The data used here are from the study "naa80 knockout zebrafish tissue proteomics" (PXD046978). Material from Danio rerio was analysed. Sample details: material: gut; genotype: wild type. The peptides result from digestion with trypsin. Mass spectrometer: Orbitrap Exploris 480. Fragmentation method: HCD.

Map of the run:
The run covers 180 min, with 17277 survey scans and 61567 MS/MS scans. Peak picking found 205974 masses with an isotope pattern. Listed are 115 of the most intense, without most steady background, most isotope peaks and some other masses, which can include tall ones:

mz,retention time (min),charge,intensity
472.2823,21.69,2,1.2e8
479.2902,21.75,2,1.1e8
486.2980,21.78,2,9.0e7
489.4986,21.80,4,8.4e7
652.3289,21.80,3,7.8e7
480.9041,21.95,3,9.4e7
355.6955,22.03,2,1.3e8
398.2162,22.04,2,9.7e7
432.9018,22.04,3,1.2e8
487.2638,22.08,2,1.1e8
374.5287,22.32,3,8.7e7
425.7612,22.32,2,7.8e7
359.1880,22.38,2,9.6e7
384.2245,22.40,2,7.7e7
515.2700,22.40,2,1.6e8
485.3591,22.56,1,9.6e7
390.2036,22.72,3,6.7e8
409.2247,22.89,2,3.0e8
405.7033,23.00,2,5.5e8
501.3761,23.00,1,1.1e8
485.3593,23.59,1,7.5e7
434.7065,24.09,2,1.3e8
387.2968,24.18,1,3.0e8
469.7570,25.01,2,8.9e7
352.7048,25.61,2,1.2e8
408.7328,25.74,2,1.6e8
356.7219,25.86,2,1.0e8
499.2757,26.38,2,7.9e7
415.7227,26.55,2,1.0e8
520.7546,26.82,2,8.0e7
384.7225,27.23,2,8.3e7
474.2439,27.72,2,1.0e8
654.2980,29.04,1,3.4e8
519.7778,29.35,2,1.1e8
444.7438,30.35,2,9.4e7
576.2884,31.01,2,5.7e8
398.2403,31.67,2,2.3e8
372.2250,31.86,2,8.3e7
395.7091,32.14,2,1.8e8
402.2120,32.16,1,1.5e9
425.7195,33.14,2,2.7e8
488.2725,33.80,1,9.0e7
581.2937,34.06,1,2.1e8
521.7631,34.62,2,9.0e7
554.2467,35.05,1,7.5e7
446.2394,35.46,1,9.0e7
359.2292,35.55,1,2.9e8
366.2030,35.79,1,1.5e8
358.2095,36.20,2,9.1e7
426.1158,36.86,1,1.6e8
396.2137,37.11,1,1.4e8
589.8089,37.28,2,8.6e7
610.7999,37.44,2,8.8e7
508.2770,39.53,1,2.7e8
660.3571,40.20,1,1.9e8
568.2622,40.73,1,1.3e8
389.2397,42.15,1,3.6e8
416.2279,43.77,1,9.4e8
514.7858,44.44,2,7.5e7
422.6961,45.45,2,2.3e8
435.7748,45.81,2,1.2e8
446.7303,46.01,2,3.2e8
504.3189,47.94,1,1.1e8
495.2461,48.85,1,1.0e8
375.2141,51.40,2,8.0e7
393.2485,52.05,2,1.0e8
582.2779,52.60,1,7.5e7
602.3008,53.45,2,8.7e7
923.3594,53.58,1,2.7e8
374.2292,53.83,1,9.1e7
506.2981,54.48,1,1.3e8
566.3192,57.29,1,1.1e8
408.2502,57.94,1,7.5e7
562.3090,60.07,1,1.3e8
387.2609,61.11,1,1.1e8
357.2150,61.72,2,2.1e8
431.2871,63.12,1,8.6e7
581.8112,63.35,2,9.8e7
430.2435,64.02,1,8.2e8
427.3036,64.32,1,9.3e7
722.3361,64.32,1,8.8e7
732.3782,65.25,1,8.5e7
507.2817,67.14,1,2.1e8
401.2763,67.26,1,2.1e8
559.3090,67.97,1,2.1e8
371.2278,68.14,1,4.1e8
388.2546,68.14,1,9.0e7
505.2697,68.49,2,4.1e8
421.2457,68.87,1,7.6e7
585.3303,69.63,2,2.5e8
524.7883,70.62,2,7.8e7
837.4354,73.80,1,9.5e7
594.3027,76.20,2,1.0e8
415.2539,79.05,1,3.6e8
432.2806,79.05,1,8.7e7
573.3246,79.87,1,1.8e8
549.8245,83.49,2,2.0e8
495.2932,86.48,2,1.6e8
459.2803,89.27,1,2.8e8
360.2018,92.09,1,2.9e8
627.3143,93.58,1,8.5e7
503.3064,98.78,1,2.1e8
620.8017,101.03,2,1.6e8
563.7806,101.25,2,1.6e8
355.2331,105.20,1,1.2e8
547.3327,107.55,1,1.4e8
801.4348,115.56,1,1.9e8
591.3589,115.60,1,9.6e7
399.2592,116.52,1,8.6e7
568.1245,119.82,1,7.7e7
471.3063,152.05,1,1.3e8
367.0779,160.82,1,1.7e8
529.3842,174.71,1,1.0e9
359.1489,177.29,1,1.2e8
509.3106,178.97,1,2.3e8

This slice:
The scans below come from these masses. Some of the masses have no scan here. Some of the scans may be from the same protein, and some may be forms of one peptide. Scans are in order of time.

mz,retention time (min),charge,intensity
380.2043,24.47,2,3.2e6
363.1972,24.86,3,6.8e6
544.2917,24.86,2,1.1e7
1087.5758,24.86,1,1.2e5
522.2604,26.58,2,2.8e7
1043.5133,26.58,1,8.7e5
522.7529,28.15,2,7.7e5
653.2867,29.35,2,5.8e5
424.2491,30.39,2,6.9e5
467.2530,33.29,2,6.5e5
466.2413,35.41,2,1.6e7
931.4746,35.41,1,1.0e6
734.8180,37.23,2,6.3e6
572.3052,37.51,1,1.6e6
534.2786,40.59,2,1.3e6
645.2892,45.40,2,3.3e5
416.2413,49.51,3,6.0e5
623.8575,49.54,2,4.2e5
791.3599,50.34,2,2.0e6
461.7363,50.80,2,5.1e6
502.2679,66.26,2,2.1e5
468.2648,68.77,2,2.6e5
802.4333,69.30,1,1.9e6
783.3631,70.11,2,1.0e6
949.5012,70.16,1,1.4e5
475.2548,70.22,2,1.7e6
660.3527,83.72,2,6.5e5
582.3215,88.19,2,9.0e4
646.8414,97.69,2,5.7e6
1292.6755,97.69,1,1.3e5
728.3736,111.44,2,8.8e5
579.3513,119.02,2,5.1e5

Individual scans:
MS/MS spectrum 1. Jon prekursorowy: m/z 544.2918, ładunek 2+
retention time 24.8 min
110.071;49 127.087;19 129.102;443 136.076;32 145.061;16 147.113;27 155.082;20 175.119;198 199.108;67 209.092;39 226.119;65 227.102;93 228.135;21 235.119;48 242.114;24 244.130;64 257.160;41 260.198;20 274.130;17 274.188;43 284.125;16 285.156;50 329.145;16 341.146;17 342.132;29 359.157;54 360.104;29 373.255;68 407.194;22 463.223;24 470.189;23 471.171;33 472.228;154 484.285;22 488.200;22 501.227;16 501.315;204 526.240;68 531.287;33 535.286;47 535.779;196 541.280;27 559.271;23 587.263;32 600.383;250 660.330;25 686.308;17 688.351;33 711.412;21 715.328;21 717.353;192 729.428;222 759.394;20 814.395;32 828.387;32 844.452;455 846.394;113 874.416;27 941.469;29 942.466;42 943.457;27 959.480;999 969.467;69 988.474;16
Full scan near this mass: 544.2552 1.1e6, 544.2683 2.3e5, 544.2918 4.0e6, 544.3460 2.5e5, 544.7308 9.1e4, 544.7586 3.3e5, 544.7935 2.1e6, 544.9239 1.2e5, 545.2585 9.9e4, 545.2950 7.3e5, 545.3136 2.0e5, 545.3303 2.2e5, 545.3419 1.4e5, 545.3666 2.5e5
Rank 1: KDDEVQVVR 99%
Source protein: Ribosomal protein L26 (rpl26, Q7SXA1)
Assigned peaks:
959.480  y8
844.452  y7
600.383  y5
729.428  y6
501.315  y4
175.119  y1
535.779  p-17^2
227.102  b2-17
373.255  y3
226.119  b2-18
244.130  b2
359.157  b3
535.286  p-18^2
274.188  y2
257.160  y2-17
471.171  b4-17
814.395  b7
587.263  b5
360.104  DDE internal
342.132  b3-17
941.469  y8-18
559.271  a5
470.189  b4-18
484.285  y4-17
488.200  b4
711.412  y6-18
228.135  VQ internal
715.328  b6
341.146  b3-18

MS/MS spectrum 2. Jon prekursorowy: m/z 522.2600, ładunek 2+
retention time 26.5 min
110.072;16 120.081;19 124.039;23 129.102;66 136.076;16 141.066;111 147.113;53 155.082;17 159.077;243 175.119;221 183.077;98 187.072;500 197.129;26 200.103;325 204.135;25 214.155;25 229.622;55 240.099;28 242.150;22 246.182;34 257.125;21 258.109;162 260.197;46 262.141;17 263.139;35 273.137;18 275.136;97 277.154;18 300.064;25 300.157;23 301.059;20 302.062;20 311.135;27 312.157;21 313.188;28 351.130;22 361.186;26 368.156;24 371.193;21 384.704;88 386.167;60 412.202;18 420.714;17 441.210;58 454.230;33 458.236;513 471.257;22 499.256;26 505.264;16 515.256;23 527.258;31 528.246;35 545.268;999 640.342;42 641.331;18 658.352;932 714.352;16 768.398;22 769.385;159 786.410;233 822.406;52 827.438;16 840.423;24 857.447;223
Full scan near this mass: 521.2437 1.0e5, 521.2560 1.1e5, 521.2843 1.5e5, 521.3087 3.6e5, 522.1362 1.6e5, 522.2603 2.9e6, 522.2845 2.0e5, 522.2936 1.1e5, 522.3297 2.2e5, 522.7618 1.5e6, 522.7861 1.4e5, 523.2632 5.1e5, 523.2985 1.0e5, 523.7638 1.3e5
Rank 1: GEAQLSPADR 99%
Source protein: Elongation factor 2b (eef2b, Q6P3J5)
Assigned peaks:
545.268  y5
658.352  y6
458.236  y4
187.072  b2
200.103  AQ internal
159.077  a2
786.410  y7
857.447  y8
175.119  y1
258.109  b3
769.385  y7-17
384.704  y7-18^2
386.167  b4
441.210  y4-17
640.342  y6-18
528.246  y5-17
527.258  y5-18
313.188  AQL internal
240.099  b3-18
361.186  y3
499.256  b5
214.155  QL-28 internal
368.156  b4-18
840.423  y8-17
768.398  y7-18
242.150  QL internal
471.257  a5
273.137  y5^2
641.331  y6-17
420.714  y8-17^2

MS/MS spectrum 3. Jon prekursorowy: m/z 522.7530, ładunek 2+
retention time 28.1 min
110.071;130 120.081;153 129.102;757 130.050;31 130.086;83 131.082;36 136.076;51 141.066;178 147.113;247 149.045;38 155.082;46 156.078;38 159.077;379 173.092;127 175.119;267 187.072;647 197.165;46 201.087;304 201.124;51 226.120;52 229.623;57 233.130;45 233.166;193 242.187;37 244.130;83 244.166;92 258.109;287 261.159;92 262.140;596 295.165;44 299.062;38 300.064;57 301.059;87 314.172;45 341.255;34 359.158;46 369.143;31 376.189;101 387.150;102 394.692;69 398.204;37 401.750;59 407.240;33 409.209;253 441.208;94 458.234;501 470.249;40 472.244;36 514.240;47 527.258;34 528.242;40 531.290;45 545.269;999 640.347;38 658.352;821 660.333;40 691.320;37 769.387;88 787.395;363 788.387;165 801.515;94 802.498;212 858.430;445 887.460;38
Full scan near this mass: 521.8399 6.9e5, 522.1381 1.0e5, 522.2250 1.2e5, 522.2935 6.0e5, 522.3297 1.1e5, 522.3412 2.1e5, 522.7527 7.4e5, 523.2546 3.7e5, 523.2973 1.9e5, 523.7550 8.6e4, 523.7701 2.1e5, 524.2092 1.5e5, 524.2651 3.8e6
Relative to scan 2, this peptide measures about 0.99 Da heavier. Shared peaks include that scan's b2, b3, y1, y4, y5 and y6. Moved by the same mass: scan 2's b4 to 387.150, y7 to 787.395, y8 to 858.430.
Rank 1: GEAQ[Deamidated]LSPADR 99%
Source protein: Elongation factor 2b (eef2b, Q6P3J5)
Assigned peaks:
545.269  y5
658.352  y6
187.072  b2
458.234  y4
858.430  y8
159.077  a2
787.395  y7
201.087  EA internal
258.109  b3
175.119  y1
173.092  EA-28 internal
387.150  b4
441.208  y4-17
769.387  y7-18
201.124  LS internal
514.240  p-17^2
359.158  a4
314.172  AQ[Deamidated]L internal
528.242  y5-17
640.347  y6-18
527.258  y5-18
369.143  b4-18

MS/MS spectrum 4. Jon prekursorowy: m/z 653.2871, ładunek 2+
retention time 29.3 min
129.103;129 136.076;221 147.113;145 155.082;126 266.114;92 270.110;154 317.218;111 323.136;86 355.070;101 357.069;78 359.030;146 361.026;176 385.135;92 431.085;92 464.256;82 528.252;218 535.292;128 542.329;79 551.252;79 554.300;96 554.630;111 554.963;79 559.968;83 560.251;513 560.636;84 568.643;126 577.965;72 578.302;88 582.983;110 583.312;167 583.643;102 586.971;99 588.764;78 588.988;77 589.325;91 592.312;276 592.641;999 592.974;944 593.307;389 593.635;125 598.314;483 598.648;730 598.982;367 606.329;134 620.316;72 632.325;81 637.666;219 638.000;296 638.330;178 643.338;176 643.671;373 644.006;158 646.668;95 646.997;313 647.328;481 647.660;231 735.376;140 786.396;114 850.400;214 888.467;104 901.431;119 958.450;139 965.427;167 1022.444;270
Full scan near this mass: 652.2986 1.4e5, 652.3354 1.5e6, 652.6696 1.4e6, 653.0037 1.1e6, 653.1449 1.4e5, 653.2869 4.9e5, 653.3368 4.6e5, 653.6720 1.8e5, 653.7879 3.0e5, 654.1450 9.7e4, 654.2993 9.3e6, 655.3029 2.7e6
Rank 1: EGPGDDEAAM[Oxidation]GIK 99%
Source protein: Elongation factor 2b (eef2b, Q6P3J5)
Assigned peaks:
560.251  y11^2
1022.444  y10
528.252  y11-64^2
850.400  y8
965.427  y9
147.113  y1
735.376  y7
958.450  y10-64
606.329  y6
129.103  y1-18
535.292  y5
901.431  y9-64
786.396  y8-64
317.218  y3
266.114  b3-18
323.136  b4-18
464.256  y4
542.329  y6-64
551.252  y11-18^2
588.764  y12^2

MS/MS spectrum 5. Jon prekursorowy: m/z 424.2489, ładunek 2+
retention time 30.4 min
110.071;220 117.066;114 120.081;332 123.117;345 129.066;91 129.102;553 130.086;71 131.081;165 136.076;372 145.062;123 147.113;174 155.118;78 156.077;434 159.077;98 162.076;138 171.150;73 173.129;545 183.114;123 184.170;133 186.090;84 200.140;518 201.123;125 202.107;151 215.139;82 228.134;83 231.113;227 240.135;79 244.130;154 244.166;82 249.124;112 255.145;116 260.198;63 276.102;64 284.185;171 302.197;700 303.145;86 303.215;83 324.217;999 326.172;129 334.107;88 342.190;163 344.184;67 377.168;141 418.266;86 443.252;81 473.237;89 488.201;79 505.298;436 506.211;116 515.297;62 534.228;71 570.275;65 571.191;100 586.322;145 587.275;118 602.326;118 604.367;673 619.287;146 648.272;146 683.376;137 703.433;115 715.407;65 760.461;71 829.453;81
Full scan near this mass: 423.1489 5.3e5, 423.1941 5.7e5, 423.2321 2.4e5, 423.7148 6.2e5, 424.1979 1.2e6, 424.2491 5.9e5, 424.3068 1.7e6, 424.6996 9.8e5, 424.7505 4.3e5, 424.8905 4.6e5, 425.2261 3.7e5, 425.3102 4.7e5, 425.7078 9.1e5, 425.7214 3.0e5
Rank 1: SGVVSTGLK 99%
Source protein: Elongation factor 2b (eef2b, Q6P3J5)
Assigned peaks:
604.367  y6
129.102  y1-18
505.298  y5
147.113  y1
244.130  b3
683.376  b8-18
201.123  y4-17^2
145.062  b2
703.433  y7
117.066  a2
418.266  y4
760.461  y8
130.086  y1-17
260.198  y2

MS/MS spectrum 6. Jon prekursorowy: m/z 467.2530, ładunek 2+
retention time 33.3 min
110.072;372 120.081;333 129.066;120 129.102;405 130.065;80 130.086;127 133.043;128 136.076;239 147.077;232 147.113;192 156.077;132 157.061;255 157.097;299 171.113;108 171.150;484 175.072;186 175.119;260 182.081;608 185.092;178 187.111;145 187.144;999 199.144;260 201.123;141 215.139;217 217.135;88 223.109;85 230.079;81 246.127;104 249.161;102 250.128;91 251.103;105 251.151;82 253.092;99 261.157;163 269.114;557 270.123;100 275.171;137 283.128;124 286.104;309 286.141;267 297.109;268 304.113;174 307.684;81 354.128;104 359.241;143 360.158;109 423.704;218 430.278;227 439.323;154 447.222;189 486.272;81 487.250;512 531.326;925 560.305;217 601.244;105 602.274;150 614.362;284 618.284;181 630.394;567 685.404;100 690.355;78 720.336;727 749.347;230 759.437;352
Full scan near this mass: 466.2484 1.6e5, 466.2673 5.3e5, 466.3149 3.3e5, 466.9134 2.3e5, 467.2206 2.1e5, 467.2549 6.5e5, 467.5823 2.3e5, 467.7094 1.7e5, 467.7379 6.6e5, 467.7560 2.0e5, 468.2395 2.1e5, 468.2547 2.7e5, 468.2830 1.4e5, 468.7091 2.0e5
Rank 1: SSEVTAALR 99%
Source protein: Elongation factor 2b (eef2b, Q6P3J5)
Assigned peaks:
531.326  y5
630.394  y6
759.437  y7
286.104  b3-18
175.119  y1
157.061  b2-18
147.077  a2
430.278  y4
175.072  b2
304.113  b3
359.241  y3

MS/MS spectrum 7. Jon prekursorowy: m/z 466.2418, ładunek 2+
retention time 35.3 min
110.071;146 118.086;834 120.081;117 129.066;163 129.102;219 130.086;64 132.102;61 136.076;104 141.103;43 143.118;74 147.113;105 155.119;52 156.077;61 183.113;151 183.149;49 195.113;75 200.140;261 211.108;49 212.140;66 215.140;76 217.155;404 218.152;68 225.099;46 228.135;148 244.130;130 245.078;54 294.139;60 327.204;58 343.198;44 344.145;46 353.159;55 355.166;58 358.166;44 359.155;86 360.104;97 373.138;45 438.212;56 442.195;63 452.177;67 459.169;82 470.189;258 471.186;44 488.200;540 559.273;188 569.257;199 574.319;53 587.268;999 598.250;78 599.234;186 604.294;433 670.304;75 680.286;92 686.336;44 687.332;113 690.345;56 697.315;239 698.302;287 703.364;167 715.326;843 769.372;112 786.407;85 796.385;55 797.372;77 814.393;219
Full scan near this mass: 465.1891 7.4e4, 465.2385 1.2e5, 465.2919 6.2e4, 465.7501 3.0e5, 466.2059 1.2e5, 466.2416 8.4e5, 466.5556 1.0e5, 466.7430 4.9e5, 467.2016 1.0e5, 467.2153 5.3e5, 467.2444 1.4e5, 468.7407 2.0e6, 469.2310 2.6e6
Against scan 1, this peptide measures about 156.10 Da lighter. Shared peaks include scan 1's b2, b3, b4, b5, b6 and b7. Moved by the same mass: scan 1's y2 to 118.086 (y1 here), y3 to 217.155 (y2 here).
Rank 1: KDDEVQVV 99%
Source protein: Ribosomal protein L26 (rpl26, Q7SXA1)
Assigned peaks:
587.268  b5
715.326  b6
118.086  y1
488.200  b4
217.155  y2
698.302  b6-17
200.140  VQ-28 internal
470.189  b4-18
697.315  b6-18
814.393  b7
569.257  b5-18
559.273  a5
228.135  VQ internal
244.130  b2
687.332  a6
360.104  DDE internal
359.155  b3
797.372  b7-17
294.139  b5^2
327.204  y3-18
796.385  b7-18
245.078  DE internal
344.145  DEV internal
358.166  b6^2

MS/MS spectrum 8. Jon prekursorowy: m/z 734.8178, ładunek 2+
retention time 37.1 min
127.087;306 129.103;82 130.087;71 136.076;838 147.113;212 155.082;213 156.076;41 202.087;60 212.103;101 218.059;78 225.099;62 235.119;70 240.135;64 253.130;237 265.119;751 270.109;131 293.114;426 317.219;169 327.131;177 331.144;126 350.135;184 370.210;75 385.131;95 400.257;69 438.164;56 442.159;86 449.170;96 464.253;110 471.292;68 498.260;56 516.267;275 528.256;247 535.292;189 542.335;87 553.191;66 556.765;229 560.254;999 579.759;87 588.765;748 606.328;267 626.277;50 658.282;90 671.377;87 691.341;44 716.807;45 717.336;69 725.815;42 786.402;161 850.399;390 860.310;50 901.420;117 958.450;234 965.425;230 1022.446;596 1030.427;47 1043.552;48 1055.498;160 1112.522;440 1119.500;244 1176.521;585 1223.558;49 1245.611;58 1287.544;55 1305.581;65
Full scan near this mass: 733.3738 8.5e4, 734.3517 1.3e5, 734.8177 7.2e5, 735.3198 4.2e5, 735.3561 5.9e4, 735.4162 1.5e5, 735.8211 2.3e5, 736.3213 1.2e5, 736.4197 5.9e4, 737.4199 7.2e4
Compared with scan 4, this peptide measures about 163.06 Da heavier. Shared peaks include that scan's y4, y5, y6, y8, y9, y10, y11^2 and y12^2.
Rank 1: YEGPGDDEAAM[Oxidation]GIK 99%
Source protein: Elongation factor 2b (eef2b, Q6P3J5)
Assigned peaks:
560.254  y11^2
136.076  imm(Y)
265.119  a2
588.765  y12^2
1022.446  y10
1176.521  y12
1112.522  y12-64
293.114  b2
850.399  y8
127.087  GP-28 internal
606.328  y6
528.256  y11-64^2
1119.500  y11
958.450  y10-64
965.425  y9
556.765  y12-64^2
155.082  GP internal
147.113  y1
535.292  y5
350.135  b3
327.131  GPGD internal
317.219  y3
786.402  y8-64
1055.498  y11-64
270.109  PGD internal
464.253  y4
212.103  GPG internal
671.377  y7-64
579.759  y12-18^2
129.103  y1-18
130.087  y1-17
400.257  y4-64
471.292  y5-64
1287.544  y13-18
725.815  p-18^2

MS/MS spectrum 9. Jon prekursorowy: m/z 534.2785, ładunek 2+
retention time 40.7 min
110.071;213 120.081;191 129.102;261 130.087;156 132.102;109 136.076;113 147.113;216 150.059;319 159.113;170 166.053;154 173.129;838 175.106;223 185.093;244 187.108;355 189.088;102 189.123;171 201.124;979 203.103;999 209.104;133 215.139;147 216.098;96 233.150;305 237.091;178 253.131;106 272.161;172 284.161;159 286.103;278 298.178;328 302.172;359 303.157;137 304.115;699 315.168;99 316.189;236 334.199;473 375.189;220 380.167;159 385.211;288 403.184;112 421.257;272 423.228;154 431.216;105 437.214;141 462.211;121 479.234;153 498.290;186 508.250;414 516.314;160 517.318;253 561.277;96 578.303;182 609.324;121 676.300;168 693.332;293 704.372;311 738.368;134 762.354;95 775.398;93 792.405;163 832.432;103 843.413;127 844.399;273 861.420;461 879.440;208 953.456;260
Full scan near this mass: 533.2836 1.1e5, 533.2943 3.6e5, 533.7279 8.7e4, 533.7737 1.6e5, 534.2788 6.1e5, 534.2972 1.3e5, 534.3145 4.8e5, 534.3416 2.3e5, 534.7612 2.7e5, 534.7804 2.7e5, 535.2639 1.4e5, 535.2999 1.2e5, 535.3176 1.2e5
Rank 1: QNHVVDVSVA 99%
Source protein: Acetyltransferase component of pyruvate dehydrogenase complex (dlat, Q804C3)
Assigned peaks:
861.420  b8-18
693.332  b6
110.071  imm(H)
879.440  b8
578.303  b5
189.123  y2
676.300  b6-17
792.405  b7
380.167  b3
479.234  b4
462.211  b4-17
431.216  b8-18^2
561.277  b5-17

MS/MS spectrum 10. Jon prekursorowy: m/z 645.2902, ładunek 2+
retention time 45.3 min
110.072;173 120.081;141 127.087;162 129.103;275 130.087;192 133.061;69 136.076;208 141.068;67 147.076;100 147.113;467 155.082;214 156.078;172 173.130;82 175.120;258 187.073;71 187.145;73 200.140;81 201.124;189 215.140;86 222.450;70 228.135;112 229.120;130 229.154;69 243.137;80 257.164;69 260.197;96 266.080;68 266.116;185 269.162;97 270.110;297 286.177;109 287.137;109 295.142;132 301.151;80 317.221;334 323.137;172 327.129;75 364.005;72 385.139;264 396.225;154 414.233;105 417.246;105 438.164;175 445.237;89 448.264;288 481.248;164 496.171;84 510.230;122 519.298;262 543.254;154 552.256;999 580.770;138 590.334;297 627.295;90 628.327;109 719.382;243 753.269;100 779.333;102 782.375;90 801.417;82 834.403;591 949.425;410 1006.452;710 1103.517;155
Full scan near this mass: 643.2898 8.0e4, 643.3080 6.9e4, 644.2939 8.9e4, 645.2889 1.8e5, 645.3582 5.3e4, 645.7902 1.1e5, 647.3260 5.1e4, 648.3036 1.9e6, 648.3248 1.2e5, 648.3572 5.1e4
Compared with scan 4, this peptide measures about 15.99 Da lighter. The peaks in common include that scan's y1 and y3. Moved by the same mass: that scan's y4 to 448.264, y5 to 519.298, y6 to 590.334, y7 to 719.382, y8 to 834.403.
Rank 1: EGPGDDEAAMGIK 99%
Source protein: Elongation factor 2b (eef2b, Q6P3J5)
Assigned peaks:
552.256  y11^2
1006.452  y10
834.403  y8
147.113  y1
949.425  y9
317.221  y3
270.110  PGD internal
590.334  y6
448.264  y4
129.103  y1-18
385.139  PGDD internal
519.298  y5
719.382  y7
155.082  GP internal
130.087  y1-17
266.116  b3-18
438.164  b5-18
323.137  b4-18
127.087  GP-28 internal
1103.517  y11
543.254  y11-18^2
580.770  y12^2
753.269  b8-18
260.197  y2
327.129  GPGD internal
187.073  b2

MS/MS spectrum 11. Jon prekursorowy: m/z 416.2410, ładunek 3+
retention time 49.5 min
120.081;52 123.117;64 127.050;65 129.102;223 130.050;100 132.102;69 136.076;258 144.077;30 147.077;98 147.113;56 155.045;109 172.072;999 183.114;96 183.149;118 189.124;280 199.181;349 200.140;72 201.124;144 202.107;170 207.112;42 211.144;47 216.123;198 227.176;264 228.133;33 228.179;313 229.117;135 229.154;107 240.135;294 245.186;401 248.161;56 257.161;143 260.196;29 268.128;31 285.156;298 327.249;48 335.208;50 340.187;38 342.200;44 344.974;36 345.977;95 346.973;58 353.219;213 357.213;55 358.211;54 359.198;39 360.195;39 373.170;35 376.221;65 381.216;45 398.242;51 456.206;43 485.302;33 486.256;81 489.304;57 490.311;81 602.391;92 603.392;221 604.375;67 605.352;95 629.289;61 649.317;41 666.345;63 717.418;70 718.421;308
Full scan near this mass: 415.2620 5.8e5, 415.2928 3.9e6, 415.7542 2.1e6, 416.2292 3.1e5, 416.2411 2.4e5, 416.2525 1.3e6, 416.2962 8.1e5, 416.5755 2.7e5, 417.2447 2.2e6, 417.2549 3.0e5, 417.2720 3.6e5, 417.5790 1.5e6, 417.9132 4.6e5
Rank 1: KEDLYLKPIQ 85%
Source protein: Elongation factor 2b (eef2b, Q6P3J5)
Assigned peaks:
240.135  b2-18
136.076  imm(Y)
130.050  y1-17
147.077  y1
486.256  b4
357.213  y3
649.317  b5
340.187  y3-17
373.170  b3
485.302  y4

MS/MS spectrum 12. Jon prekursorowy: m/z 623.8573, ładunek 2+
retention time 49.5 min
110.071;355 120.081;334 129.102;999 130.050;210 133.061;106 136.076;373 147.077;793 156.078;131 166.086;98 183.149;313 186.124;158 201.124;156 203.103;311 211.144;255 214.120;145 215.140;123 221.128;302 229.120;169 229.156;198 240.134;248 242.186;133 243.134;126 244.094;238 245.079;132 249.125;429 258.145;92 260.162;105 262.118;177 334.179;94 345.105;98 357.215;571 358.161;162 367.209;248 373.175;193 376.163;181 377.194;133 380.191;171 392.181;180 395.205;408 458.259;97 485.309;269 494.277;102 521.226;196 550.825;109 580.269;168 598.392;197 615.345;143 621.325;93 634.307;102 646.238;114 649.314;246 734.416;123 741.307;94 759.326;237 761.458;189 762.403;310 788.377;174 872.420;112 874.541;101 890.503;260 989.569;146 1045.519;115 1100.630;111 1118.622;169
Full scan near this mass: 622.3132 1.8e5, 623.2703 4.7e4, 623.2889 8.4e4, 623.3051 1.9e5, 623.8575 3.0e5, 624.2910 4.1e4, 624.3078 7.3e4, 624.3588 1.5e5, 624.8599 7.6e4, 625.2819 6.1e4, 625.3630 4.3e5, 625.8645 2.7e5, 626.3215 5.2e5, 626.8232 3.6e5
Same neutral mass as scan 11, at another charge and at about the same time. The peaks in common include scan 11's b3, b5, y1, y3 and y4.
Rank 1: KEDLYLKPIQ 99%
Source protein: Elongation factor 2b (eef2b, Q6P3J5)
Assigned peaks:
147.077  y1
357.215  y3
136.076  imm(Y)
762.403  b6
485.309  y4
890.503  b7
240.134  b2-18
649.314  b5
130.050  y1-17
598.392  y5
521.226  EDLY internal
373.175  b3
761.458  y6
392.181  DLY internal
1118.622  y9
358.161  EDL internal
989.569  y8
615.345  p-17^2
243.134  y2-17
1100.630  b9
550.825  b9^2
260.162  y2
494.277  b8^2
874.541  y7
621.325  a5
258.145  b2

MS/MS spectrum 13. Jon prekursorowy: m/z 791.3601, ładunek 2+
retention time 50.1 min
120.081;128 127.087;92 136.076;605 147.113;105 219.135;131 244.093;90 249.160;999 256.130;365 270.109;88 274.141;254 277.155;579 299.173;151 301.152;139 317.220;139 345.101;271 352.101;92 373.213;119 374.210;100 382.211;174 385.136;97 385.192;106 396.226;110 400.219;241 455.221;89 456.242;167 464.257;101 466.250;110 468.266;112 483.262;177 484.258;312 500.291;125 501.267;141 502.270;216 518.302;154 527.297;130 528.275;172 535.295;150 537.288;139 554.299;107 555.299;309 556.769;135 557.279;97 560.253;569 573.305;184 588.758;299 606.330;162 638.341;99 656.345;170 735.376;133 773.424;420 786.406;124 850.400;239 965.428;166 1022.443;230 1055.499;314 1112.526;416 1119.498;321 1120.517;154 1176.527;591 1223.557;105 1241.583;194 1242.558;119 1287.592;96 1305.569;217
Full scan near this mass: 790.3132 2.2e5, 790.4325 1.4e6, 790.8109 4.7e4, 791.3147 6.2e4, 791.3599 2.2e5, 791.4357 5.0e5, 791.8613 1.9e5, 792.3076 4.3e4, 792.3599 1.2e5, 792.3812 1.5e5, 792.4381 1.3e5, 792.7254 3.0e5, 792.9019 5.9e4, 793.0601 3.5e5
Relative to scan 8, this peptide measures about 113.08 Da heavier. Shared peaks include scan 8's y6, y8, y9, y10, y11, y11^2, y12 and y12^2.
Rank 1: LYEGPGDDEAAM[Oxidation]GIK 99%
Source protein: Elongation factor 2b (eef2b, Q6P3J5)
Assigned peaks:
249.160  a2
136.076  imm(Y)
1176.527  y12
277.155  b2
560.253  y11^2
1112.526  y12-64
1119.498  y11
1055.499  y11-64
588.758  y12^2
850.400  y8
1022.443  y10
1305.569  y13
965.428  y9
606.330  y6
535.295  y5
317.220  y3
556.769  y12-64^2
735.376  y7
786.406  y8-64
147.113  y1
464.257  y4
385.136  PGDD internal
270.109  PGD internal

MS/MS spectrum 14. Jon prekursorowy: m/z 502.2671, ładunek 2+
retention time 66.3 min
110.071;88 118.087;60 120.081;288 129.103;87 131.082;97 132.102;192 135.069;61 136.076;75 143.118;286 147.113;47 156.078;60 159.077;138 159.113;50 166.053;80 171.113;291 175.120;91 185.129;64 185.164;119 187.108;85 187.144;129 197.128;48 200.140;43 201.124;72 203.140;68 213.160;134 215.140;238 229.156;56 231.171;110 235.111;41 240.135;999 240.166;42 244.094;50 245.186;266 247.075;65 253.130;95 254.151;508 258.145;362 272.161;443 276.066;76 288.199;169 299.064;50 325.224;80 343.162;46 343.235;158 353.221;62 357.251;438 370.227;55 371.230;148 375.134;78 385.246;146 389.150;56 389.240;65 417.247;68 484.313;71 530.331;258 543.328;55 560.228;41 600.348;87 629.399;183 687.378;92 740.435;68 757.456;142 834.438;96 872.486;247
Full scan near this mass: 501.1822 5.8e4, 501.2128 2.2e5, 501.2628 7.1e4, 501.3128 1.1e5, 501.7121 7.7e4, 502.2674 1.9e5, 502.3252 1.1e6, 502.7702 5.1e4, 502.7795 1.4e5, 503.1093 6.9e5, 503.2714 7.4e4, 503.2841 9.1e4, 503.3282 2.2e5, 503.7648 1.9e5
Rank 1: MDQVLELR 80%; else DMQVELLR 20%
Different peptides fit this precursor.
Source protein: Acetyltransferase component of pyruvate dehydrogenase complex (dlat, Q804C3), if the peptide is right
Assigned peaks (top candidate):
530.331  y4
872.486  y7
629.399  y5
757.456  y6
175.120  y1
375.134  b3
417.247  y3
740.435  y6-17
247.075  b2
370.227  y6-18^2

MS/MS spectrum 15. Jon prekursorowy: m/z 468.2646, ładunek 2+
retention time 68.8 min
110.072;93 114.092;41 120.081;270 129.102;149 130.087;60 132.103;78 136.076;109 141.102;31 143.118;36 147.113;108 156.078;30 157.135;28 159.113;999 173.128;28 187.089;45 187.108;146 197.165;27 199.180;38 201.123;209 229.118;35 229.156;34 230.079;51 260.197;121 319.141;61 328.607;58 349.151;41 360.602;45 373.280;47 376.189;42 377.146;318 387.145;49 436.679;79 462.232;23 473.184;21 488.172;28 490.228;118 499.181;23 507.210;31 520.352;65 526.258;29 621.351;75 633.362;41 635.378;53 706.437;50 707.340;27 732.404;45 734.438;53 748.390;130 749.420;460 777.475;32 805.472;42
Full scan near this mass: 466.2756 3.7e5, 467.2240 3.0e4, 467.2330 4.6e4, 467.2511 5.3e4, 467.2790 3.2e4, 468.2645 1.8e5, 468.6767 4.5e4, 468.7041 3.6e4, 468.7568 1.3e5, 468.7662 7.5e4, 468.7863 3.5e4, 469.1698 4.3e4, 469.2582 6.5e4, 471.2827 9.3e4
Rank 1: SVNDFIIK 99%
Source protein: Acetyltransferase component of pyruvate dehydrogenase complex (dlat, Q804C3)
Assigned peaks:
159.113  a2
749.420  y6
377.146  NDF internal
120.081  imm(F)
129.102  y1-18
187.108  b2
260.197  y2
490.228  NDFI internal
147.113  y1
520.352  y4
130.087  y1-17
635.378  y5
230.079  ND internal
373.280  y3
376.189  DFI internal

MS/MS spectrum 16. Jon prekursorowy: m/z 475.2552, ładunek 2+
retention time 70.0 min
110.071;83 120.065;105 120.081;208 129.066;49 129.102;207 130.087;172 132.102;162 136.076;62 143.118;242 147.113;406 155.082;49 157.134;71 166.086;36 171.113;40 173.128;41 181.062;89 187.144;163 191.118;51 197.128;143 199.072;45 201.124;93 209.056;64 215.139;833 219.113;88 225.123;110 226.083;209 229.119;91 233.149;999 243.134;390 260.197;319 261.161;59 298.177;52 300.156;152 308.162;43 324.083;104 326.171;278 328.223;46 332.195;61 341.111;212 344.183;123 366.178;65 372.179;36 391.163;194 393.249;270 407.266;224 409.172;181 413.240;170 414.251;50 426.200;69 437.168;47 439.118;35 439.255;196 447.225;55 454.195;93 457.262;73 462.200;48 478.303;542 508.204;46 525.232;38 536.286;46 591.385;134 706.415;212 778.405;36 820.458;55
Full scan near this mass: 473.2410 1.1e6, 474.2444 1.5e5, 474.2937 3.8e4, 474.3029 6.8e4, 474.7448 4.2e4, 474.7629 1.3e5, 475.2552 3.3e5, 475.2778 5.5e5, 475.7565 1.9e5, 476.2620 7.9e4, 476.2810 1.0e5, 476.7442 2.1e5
Rank 1: ENDLAFIK 99%
Source protein: Elongation factor 2b (eef2b, Q6P3J5)
Assigned peaks:
478.303  y4
147.113  y1
260.197  y2
407.266  y3
706.415  y6
341.111  b3-18
226.083  b2-18
120.081  imm(F)
129.102  y1-18
130.087  y1-17
300.156  DLA internal
591.385  y5
454.195  b4-18
332.195  LAF internal
447.225  DLAF internal
820.458  y7
525.232  b5-18

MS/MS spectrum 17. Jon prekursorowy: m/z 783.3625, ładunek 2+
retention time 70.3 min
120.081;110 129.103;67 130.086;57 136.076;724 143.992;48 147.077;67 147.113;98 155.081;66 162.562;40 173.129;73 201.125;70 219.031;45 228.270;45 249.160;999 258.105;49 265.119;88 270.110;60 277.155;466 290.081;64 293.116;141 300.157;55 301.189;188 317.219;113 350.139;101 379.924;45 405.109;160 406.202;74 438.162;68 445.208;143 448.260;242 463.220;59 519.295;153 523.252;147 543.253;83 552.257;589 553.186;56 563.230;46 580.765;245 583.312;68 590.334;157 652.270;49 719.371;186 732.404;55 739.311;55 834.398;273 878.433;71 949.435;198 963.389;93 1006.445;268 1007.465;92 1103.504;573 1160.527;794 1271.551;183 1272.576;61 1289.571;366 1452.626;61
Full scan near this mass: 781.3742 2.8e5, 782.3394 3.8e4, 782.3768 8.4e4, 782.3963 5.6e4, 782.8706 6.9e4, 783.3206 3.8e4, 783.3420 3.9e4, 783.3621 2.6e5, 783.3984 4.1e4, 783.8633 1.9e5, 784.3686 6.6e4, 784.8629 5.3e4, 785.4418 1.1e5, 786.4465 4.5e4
Compared with scan 13, this peptide measures about 16.00 Da lighter. Recurring here: scan 13's b2, y1 and y3. Shifted by that mass: scan 13's y4 to 448.260, y5 to 519.295, y6 to 590.334, y7 to 719.371, y8 to 834.398.
Rank 1: LYEGPGDDEAAMGIK 99%
Source protein: Elongation factor 2b (eef2b, Q6P3J5)
Assigned peaks:
249.160  a2
1160.527  y12
136.076  imm(Y)
552.257  y11^2
1103.504  y11
277.155  b2
1289.571  y13
834.398  y8
1006.445  y10
580.765  y12^2
448.260  y4
949.435  y9
719.371  y7
1271.551  y13-18
590.334  y6
519.295  y5
445.208  b4-18
293.116  YE internal
317.219  y3
147.113  y1
265.119  YE-28 internal
543.253  y11-18^2
406.202  b3
129.103  y1-18
155.081  GP internal
1452.626  y14
270.110  PGD internal
463.220  b4
130.086  y1-17

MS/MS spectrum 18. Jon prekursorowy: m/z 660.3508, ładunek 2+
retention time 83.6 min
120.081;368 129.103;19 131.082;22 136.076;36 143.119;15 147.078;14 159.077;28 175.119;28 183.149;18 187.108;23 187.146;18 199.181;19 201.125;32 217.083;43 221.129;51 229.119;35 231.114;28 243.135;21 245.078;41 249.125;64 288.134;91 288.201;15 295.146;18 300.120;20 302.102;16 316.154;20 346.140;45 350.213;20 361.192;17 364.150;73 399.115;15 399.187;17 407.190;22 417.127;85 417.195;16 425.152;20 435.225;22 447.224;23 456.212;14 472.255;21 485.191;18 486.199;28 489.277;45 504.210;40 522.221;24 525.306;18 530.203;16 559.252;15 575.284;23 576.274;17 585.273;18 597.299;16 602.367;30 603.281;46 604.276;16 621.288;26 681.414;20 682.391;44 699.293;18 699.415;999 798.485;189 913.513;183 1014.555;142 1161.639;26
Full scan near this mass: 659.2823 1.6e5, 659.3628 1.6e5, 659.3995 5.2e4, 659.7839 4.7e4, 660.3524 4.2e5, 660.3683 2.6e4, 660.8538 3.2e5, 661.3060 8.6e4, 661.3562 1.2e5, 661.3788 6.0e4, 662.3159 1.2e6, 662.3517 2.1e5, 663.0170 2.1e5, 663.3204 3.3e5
Rank 1: GTFTDVPISNIR 99%
Source protein: Acetyltransferase component of pyruvate dehydrogenase complex (dlat, Q804C3)
Assigned peaks:
699.415  y6
120.081  imm(F)
798.485  y7
913.513  y8
1014.555  y9
288.134  b3-18
364.150  FTD internal
249.125  TF internal
221.129  TF-28 internal
603.281  b6-18
346.140  FTD-18 internal
489.277  y4
682.391  y6-17
217.083  TD internal
504.210  b5-18
201.125  IS internal
602.367  y5
175.119  y1
231.114  TF-18 internal
159.077  b2
1161.639  y10
621.288  b6
522.221  b5
407.190  b4
131.082  a2
472.255  y4-17
350.213  y6^2
681.414  y6-18
525.306  PISNI internal
288.201  y2

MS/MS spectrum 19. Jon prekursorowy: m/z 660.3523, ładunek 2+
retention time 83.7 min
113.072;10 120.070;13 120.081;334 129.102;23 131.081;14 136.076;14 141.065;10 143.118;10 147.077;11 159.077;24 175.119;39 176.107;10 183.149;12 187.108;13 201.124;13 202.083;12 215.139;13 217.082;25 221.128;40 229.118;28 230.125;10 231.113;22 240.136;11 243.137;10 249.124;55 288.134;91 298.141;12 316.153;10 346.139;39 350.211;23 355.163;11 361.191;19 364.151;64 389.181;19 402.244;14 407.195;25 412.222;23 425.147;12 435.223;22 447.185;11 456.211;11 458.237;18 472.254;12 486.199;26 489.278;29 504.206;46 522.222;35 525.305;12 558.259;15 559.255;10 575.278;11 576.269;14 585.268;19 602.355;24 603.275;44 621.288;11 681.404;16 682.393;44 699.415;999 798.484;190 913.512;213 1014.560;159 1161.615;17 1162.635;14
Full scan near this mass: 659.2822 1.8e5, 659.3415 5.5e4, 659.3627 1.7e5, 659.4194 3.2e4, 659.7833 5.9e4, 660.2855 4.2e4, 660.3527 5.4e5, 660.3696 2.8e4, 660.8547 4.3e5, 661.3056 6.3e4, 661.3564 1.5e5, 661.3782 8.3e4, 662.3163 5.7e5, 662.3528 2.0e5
The same precursor as scan 18 and at about the same time. Shared peaks include scan 18's y4, y5, y6, y6^2, y7, y8, y9 and y10.
Rank 1: GTFTDVPISNIR 99%
Source protein: Acetyltransferase component of pyruvate dehydrogenase complex (dlat, Q804C3)
Assigned peaks:
699.415  y6
120.081  imm(F)
913.512  y8
798.484  y7
1014.560  y9
288.134  b3-18
364.151  FTD internal
249.124  TF internal
504.206  b5-18
682.393  y6-17
603.275  b6-18
221.128  TF-28 internal
175.119  y1
346.139  FTD-18 internal
522.222  b5
489.278  y4
407.195  b4
217.082  TD internal
159.077  b2
602.355  y5
412.222  PISN internal
350.211  y6^2
231.113  TF-18 internal
389.181  b4-18
1161.615  y10
681.404  y6-18
402.244  y3
131.081  a2
201.124  IS internal
202.083  SN internal
298.141  TDV-18 internal
525.305  PISNI internal
472.254  y4-17
621.288  b6
316.153  TDV internal
141.065  b2-18

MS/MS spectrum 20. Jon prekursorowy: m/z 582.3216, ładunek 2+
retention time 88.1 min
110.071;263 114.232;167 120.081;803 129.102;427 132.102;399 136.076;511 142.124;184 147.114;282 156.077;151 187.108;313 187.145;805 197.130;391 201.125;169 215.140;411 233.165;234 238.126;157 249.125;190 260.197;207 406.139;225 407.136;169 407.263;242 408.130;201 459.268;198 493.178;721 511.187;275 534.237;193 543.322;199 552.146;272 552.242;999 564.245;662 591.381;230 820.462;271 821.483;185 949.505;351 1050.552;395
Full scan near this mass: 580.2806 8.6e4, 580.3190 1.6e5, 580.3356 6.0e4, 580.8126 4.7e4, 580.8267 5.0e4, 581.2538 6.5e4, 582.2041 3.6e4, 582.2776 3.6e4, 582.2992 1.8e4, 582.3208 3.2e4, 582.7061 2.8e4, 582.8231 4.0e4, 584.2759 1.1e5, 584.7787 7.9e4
Relative to scan 16, the neutral mass is about 214.13 Da heavier. Recurring here: that scan's y1, y2, y3, y5 and y7.
Rank 1: LTENDLAFIK 99%
Source protein: Elongation factor 2b (eef2b, Q6P3J5)
Assigned peaks:
187.145  a2
120.081  imm(F)
129.102  y1-18
215.140  b2
1050.552  y9
197.130  b2-18
949.505  y8
147.114  y1
820.462  y7
407.263  y3
591.381  y5
260.197  y2

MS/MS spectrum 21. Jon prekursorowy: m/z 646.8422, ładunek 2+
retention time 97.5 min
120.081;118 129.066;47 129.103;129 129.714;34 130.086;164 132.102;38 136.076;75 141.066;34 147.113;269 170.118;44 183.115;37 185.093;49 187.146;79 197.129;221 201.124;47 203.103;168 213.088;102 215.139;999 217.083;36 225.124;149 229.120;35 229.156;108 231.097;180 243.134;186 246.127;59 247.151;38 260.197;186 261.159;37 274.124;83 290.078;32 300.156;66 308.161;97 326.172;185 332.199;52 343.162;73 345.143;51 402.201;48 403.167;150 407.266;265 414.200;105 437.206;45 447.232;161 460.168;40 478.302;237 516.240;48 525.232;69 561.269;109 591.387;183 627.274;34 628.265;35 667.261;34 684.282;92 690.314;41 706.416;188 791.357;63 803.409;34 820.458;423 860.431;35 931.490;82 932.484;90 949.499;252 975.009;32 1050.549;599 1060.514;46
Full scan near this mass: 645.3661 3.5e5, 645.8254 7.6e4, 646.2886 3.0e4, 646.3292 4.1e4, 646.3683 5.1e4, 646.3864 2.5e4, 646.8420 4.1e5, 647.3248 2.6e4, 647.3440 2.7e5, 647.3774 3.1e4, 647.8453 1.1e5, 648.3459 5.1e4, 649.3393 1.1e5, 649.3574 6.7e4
Against scan 20, the neutral mass is about 129.04 Da heavier. The peaks in common include scan 20's y1, y2, y3, y5, y7, y8 and y9.
Rank 1: ELTENDLAFIK 99%
Source protein: Elongation factor 2b (eef2b, Q6P3J5)
Assigned peaks:
215.139  a2
1050.549  y9
820.458  y7
147.113  y1
407.266  y3
949.499  y8
478.302  y4
706.416  y6
260.197  y2
243.134  b2
326.172  b3-18
591.387  y5
231.097  TE internal
203.103  TE-28 internal
130.086  y1-17
225.124  b2-18
129.103  y1-18
120.081  imm(F)
414.200  NDLA internal
213.088  TE-18 internal
684.282  b6-18
931.490  y8-18
343.162  NDL internal
300.156  DLA internal
332.199  LAF internal
345.143  TEN internal
201.124  DL-28 internal
460.168  TEND internal
261.159  FI internal
229.120  DL internal

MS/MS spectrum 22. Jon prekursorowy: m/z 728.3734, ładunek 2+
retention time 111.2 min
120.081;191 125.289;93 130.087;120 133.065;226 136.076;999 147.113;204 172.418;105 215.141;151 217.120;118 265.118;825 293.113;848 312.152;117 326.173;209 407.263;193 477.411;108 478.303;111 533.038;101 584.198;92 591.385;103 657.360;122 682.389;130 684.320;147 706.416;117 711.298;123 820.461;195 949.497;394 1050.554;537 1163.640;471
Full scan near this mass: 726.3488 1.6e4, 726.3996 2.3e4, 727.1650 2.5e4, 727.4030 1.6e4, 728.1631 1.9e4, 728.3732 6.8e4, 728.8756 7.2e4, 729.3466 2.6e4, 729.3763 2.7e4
Against scan 21, this peptide measures about 163.06 Da heavier. Shared peaks include scan 21's y1, y3, y4, y5, y6, y7, y8 and y9.
Rank 1: YELTENDLAFIK 99%
Source protein: Elongation factor 2b (eef2b, Q6P3J5)
Assigned peaks:
136.076  imm(Y)
293.113  b2
265.118  a2
1050.554  y9
1163.640  y10
949.497  y8
147.113  y1
820.461  y7
407.263  y3
120.081  imm(F)
215.141  LT internal
130.087  y1-17
706.416  y6
478.303  y4
591.385  y5

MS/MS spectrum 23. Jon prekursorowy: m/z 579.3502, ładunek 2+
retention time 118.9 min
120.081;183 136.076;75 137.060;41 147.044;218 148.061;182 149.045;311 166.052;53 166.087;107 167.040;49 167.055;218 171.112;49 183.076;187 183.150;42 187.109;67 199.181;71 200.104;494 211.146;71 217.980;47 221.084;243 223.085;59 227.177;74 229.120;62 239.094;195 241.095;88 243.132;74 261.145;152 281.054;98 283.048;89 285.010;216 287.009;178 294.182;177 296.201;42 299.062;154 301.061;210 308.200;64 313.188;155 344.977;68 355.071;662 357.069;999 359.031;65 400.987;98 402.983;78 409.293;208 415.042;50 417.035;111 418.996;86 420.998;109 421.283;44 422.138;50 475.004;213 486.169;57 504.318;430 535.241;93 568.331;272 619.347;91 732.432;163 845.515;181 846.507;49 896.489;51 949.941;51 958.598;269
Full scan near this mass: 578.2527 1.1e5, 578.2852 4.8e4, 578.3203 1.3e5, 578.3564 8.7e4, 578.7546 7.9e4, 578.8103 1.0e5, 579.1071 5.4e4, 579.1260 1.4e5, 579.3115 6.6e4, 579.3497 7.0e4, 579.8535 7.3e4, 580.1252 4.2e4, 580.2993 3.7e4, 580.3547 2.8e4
Rank 1: AQLILDPIFK 99%
Source protein: Elongation factor 2b (eef2b, Q6P3J5)
Assigned peaks:
200.104  b2
504.318  y4
958.598  y8
183.076  b2-17
120.081  imm(F)
845.515  y7
294.182  y2
732.432  y6
313.188  b3
619.347  y5
846.507  b8-18

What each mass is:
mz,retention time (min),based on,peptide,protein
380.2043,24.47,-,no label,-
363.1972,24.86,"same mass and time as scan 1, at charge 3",KDDEVQVVR,rpl26
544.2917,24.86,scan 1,KDDEVQVVR,rpl26
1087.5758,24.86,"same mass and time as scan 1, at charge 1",KDDEVQVVR,rpl26
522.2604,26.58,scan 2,GEAQLSPADR,eef2b
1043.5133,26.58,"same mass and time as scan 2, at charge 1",GEAQLSPADR,eef2b
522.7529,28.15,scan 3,GEAQ[Deamidated]LSPADR,eef2b
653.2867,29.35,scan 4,EGPGDDEAAM[Oxidation]GIK,eef2b
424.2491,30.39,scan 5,SGVVSTGLK,eef2b
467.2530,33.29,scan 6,SSEVTAALR,eef2b
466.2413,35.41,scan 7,KDDEVQVV,rpl26
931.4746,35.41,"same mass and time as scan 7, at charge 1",KDDEVQVV,rpl26
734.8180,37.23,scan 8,YEGPGDDEAAM[Oxidation]GIK,eef2b
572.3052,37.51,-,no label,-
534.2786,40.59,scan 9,QNHVVDVSVA,dlat
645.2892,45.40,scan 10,EGPGDDEAAMGIK,eef2b
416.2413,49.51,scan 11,KEDLYLKPIQ,eef2b
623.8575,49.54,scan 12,KEDLYLKPIQ,eef2b
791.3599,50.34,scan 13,LYEGPGDDEAAM[Oxidation]GIK,eef2b
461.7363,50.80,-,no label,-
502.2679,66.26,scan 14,MDQVLELR (uncertain),"dlat, if the peptide is right"
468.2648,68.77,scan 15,SVNDFIIK,dlat
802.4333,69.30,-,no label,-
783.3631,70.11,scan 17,LYEGPGDDEAAMGIK,eef2b
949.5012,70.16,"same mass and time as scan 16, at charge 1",ENDLAFIK,eef2b
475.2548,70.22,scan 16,ENDLAFIK,eef2b
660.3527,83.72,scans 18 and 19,GTFTDVPISNIR,dlat
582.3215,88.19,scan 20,LTENDLAFIK,eef2b
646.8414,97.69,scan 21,ELTENDLAFIK,eef2b
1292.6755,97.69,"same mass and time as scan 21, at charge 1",ELTENDLAFIK,eef2b
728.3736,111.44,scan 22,YELTENDLAFIK,eef2b
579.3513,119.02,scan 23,AQLILDPIFK,eef2b

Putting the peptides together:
- Scans 1 and 7: 2 peptides of Ribosomal protein L26 (rpl26, Q7SXA1). These scans cover residues 51-59 of its 145 residues.
- Scans 2, 3, 4, 5, 6, 8, 10, 11, 12, 13, 16, 17, 20, 21, 22 and 23: 12 peptides of Elongation factor 2b (eef2b, Q6P3J5). These scans cover residues 79-90, 112-120, 240-249, 290-299, 372-386, 418-426 and 439-448 of its 858 residues.
- Scans 9, 15, 18 and 19: 3 peptides of Acetyltransferase component of pyruvate dehydrogenase complex (dlat, Q804C3). These scans cover residues 422-433, 480-487 and 510-519 of its 652 residues. Scan 14 may belong here too.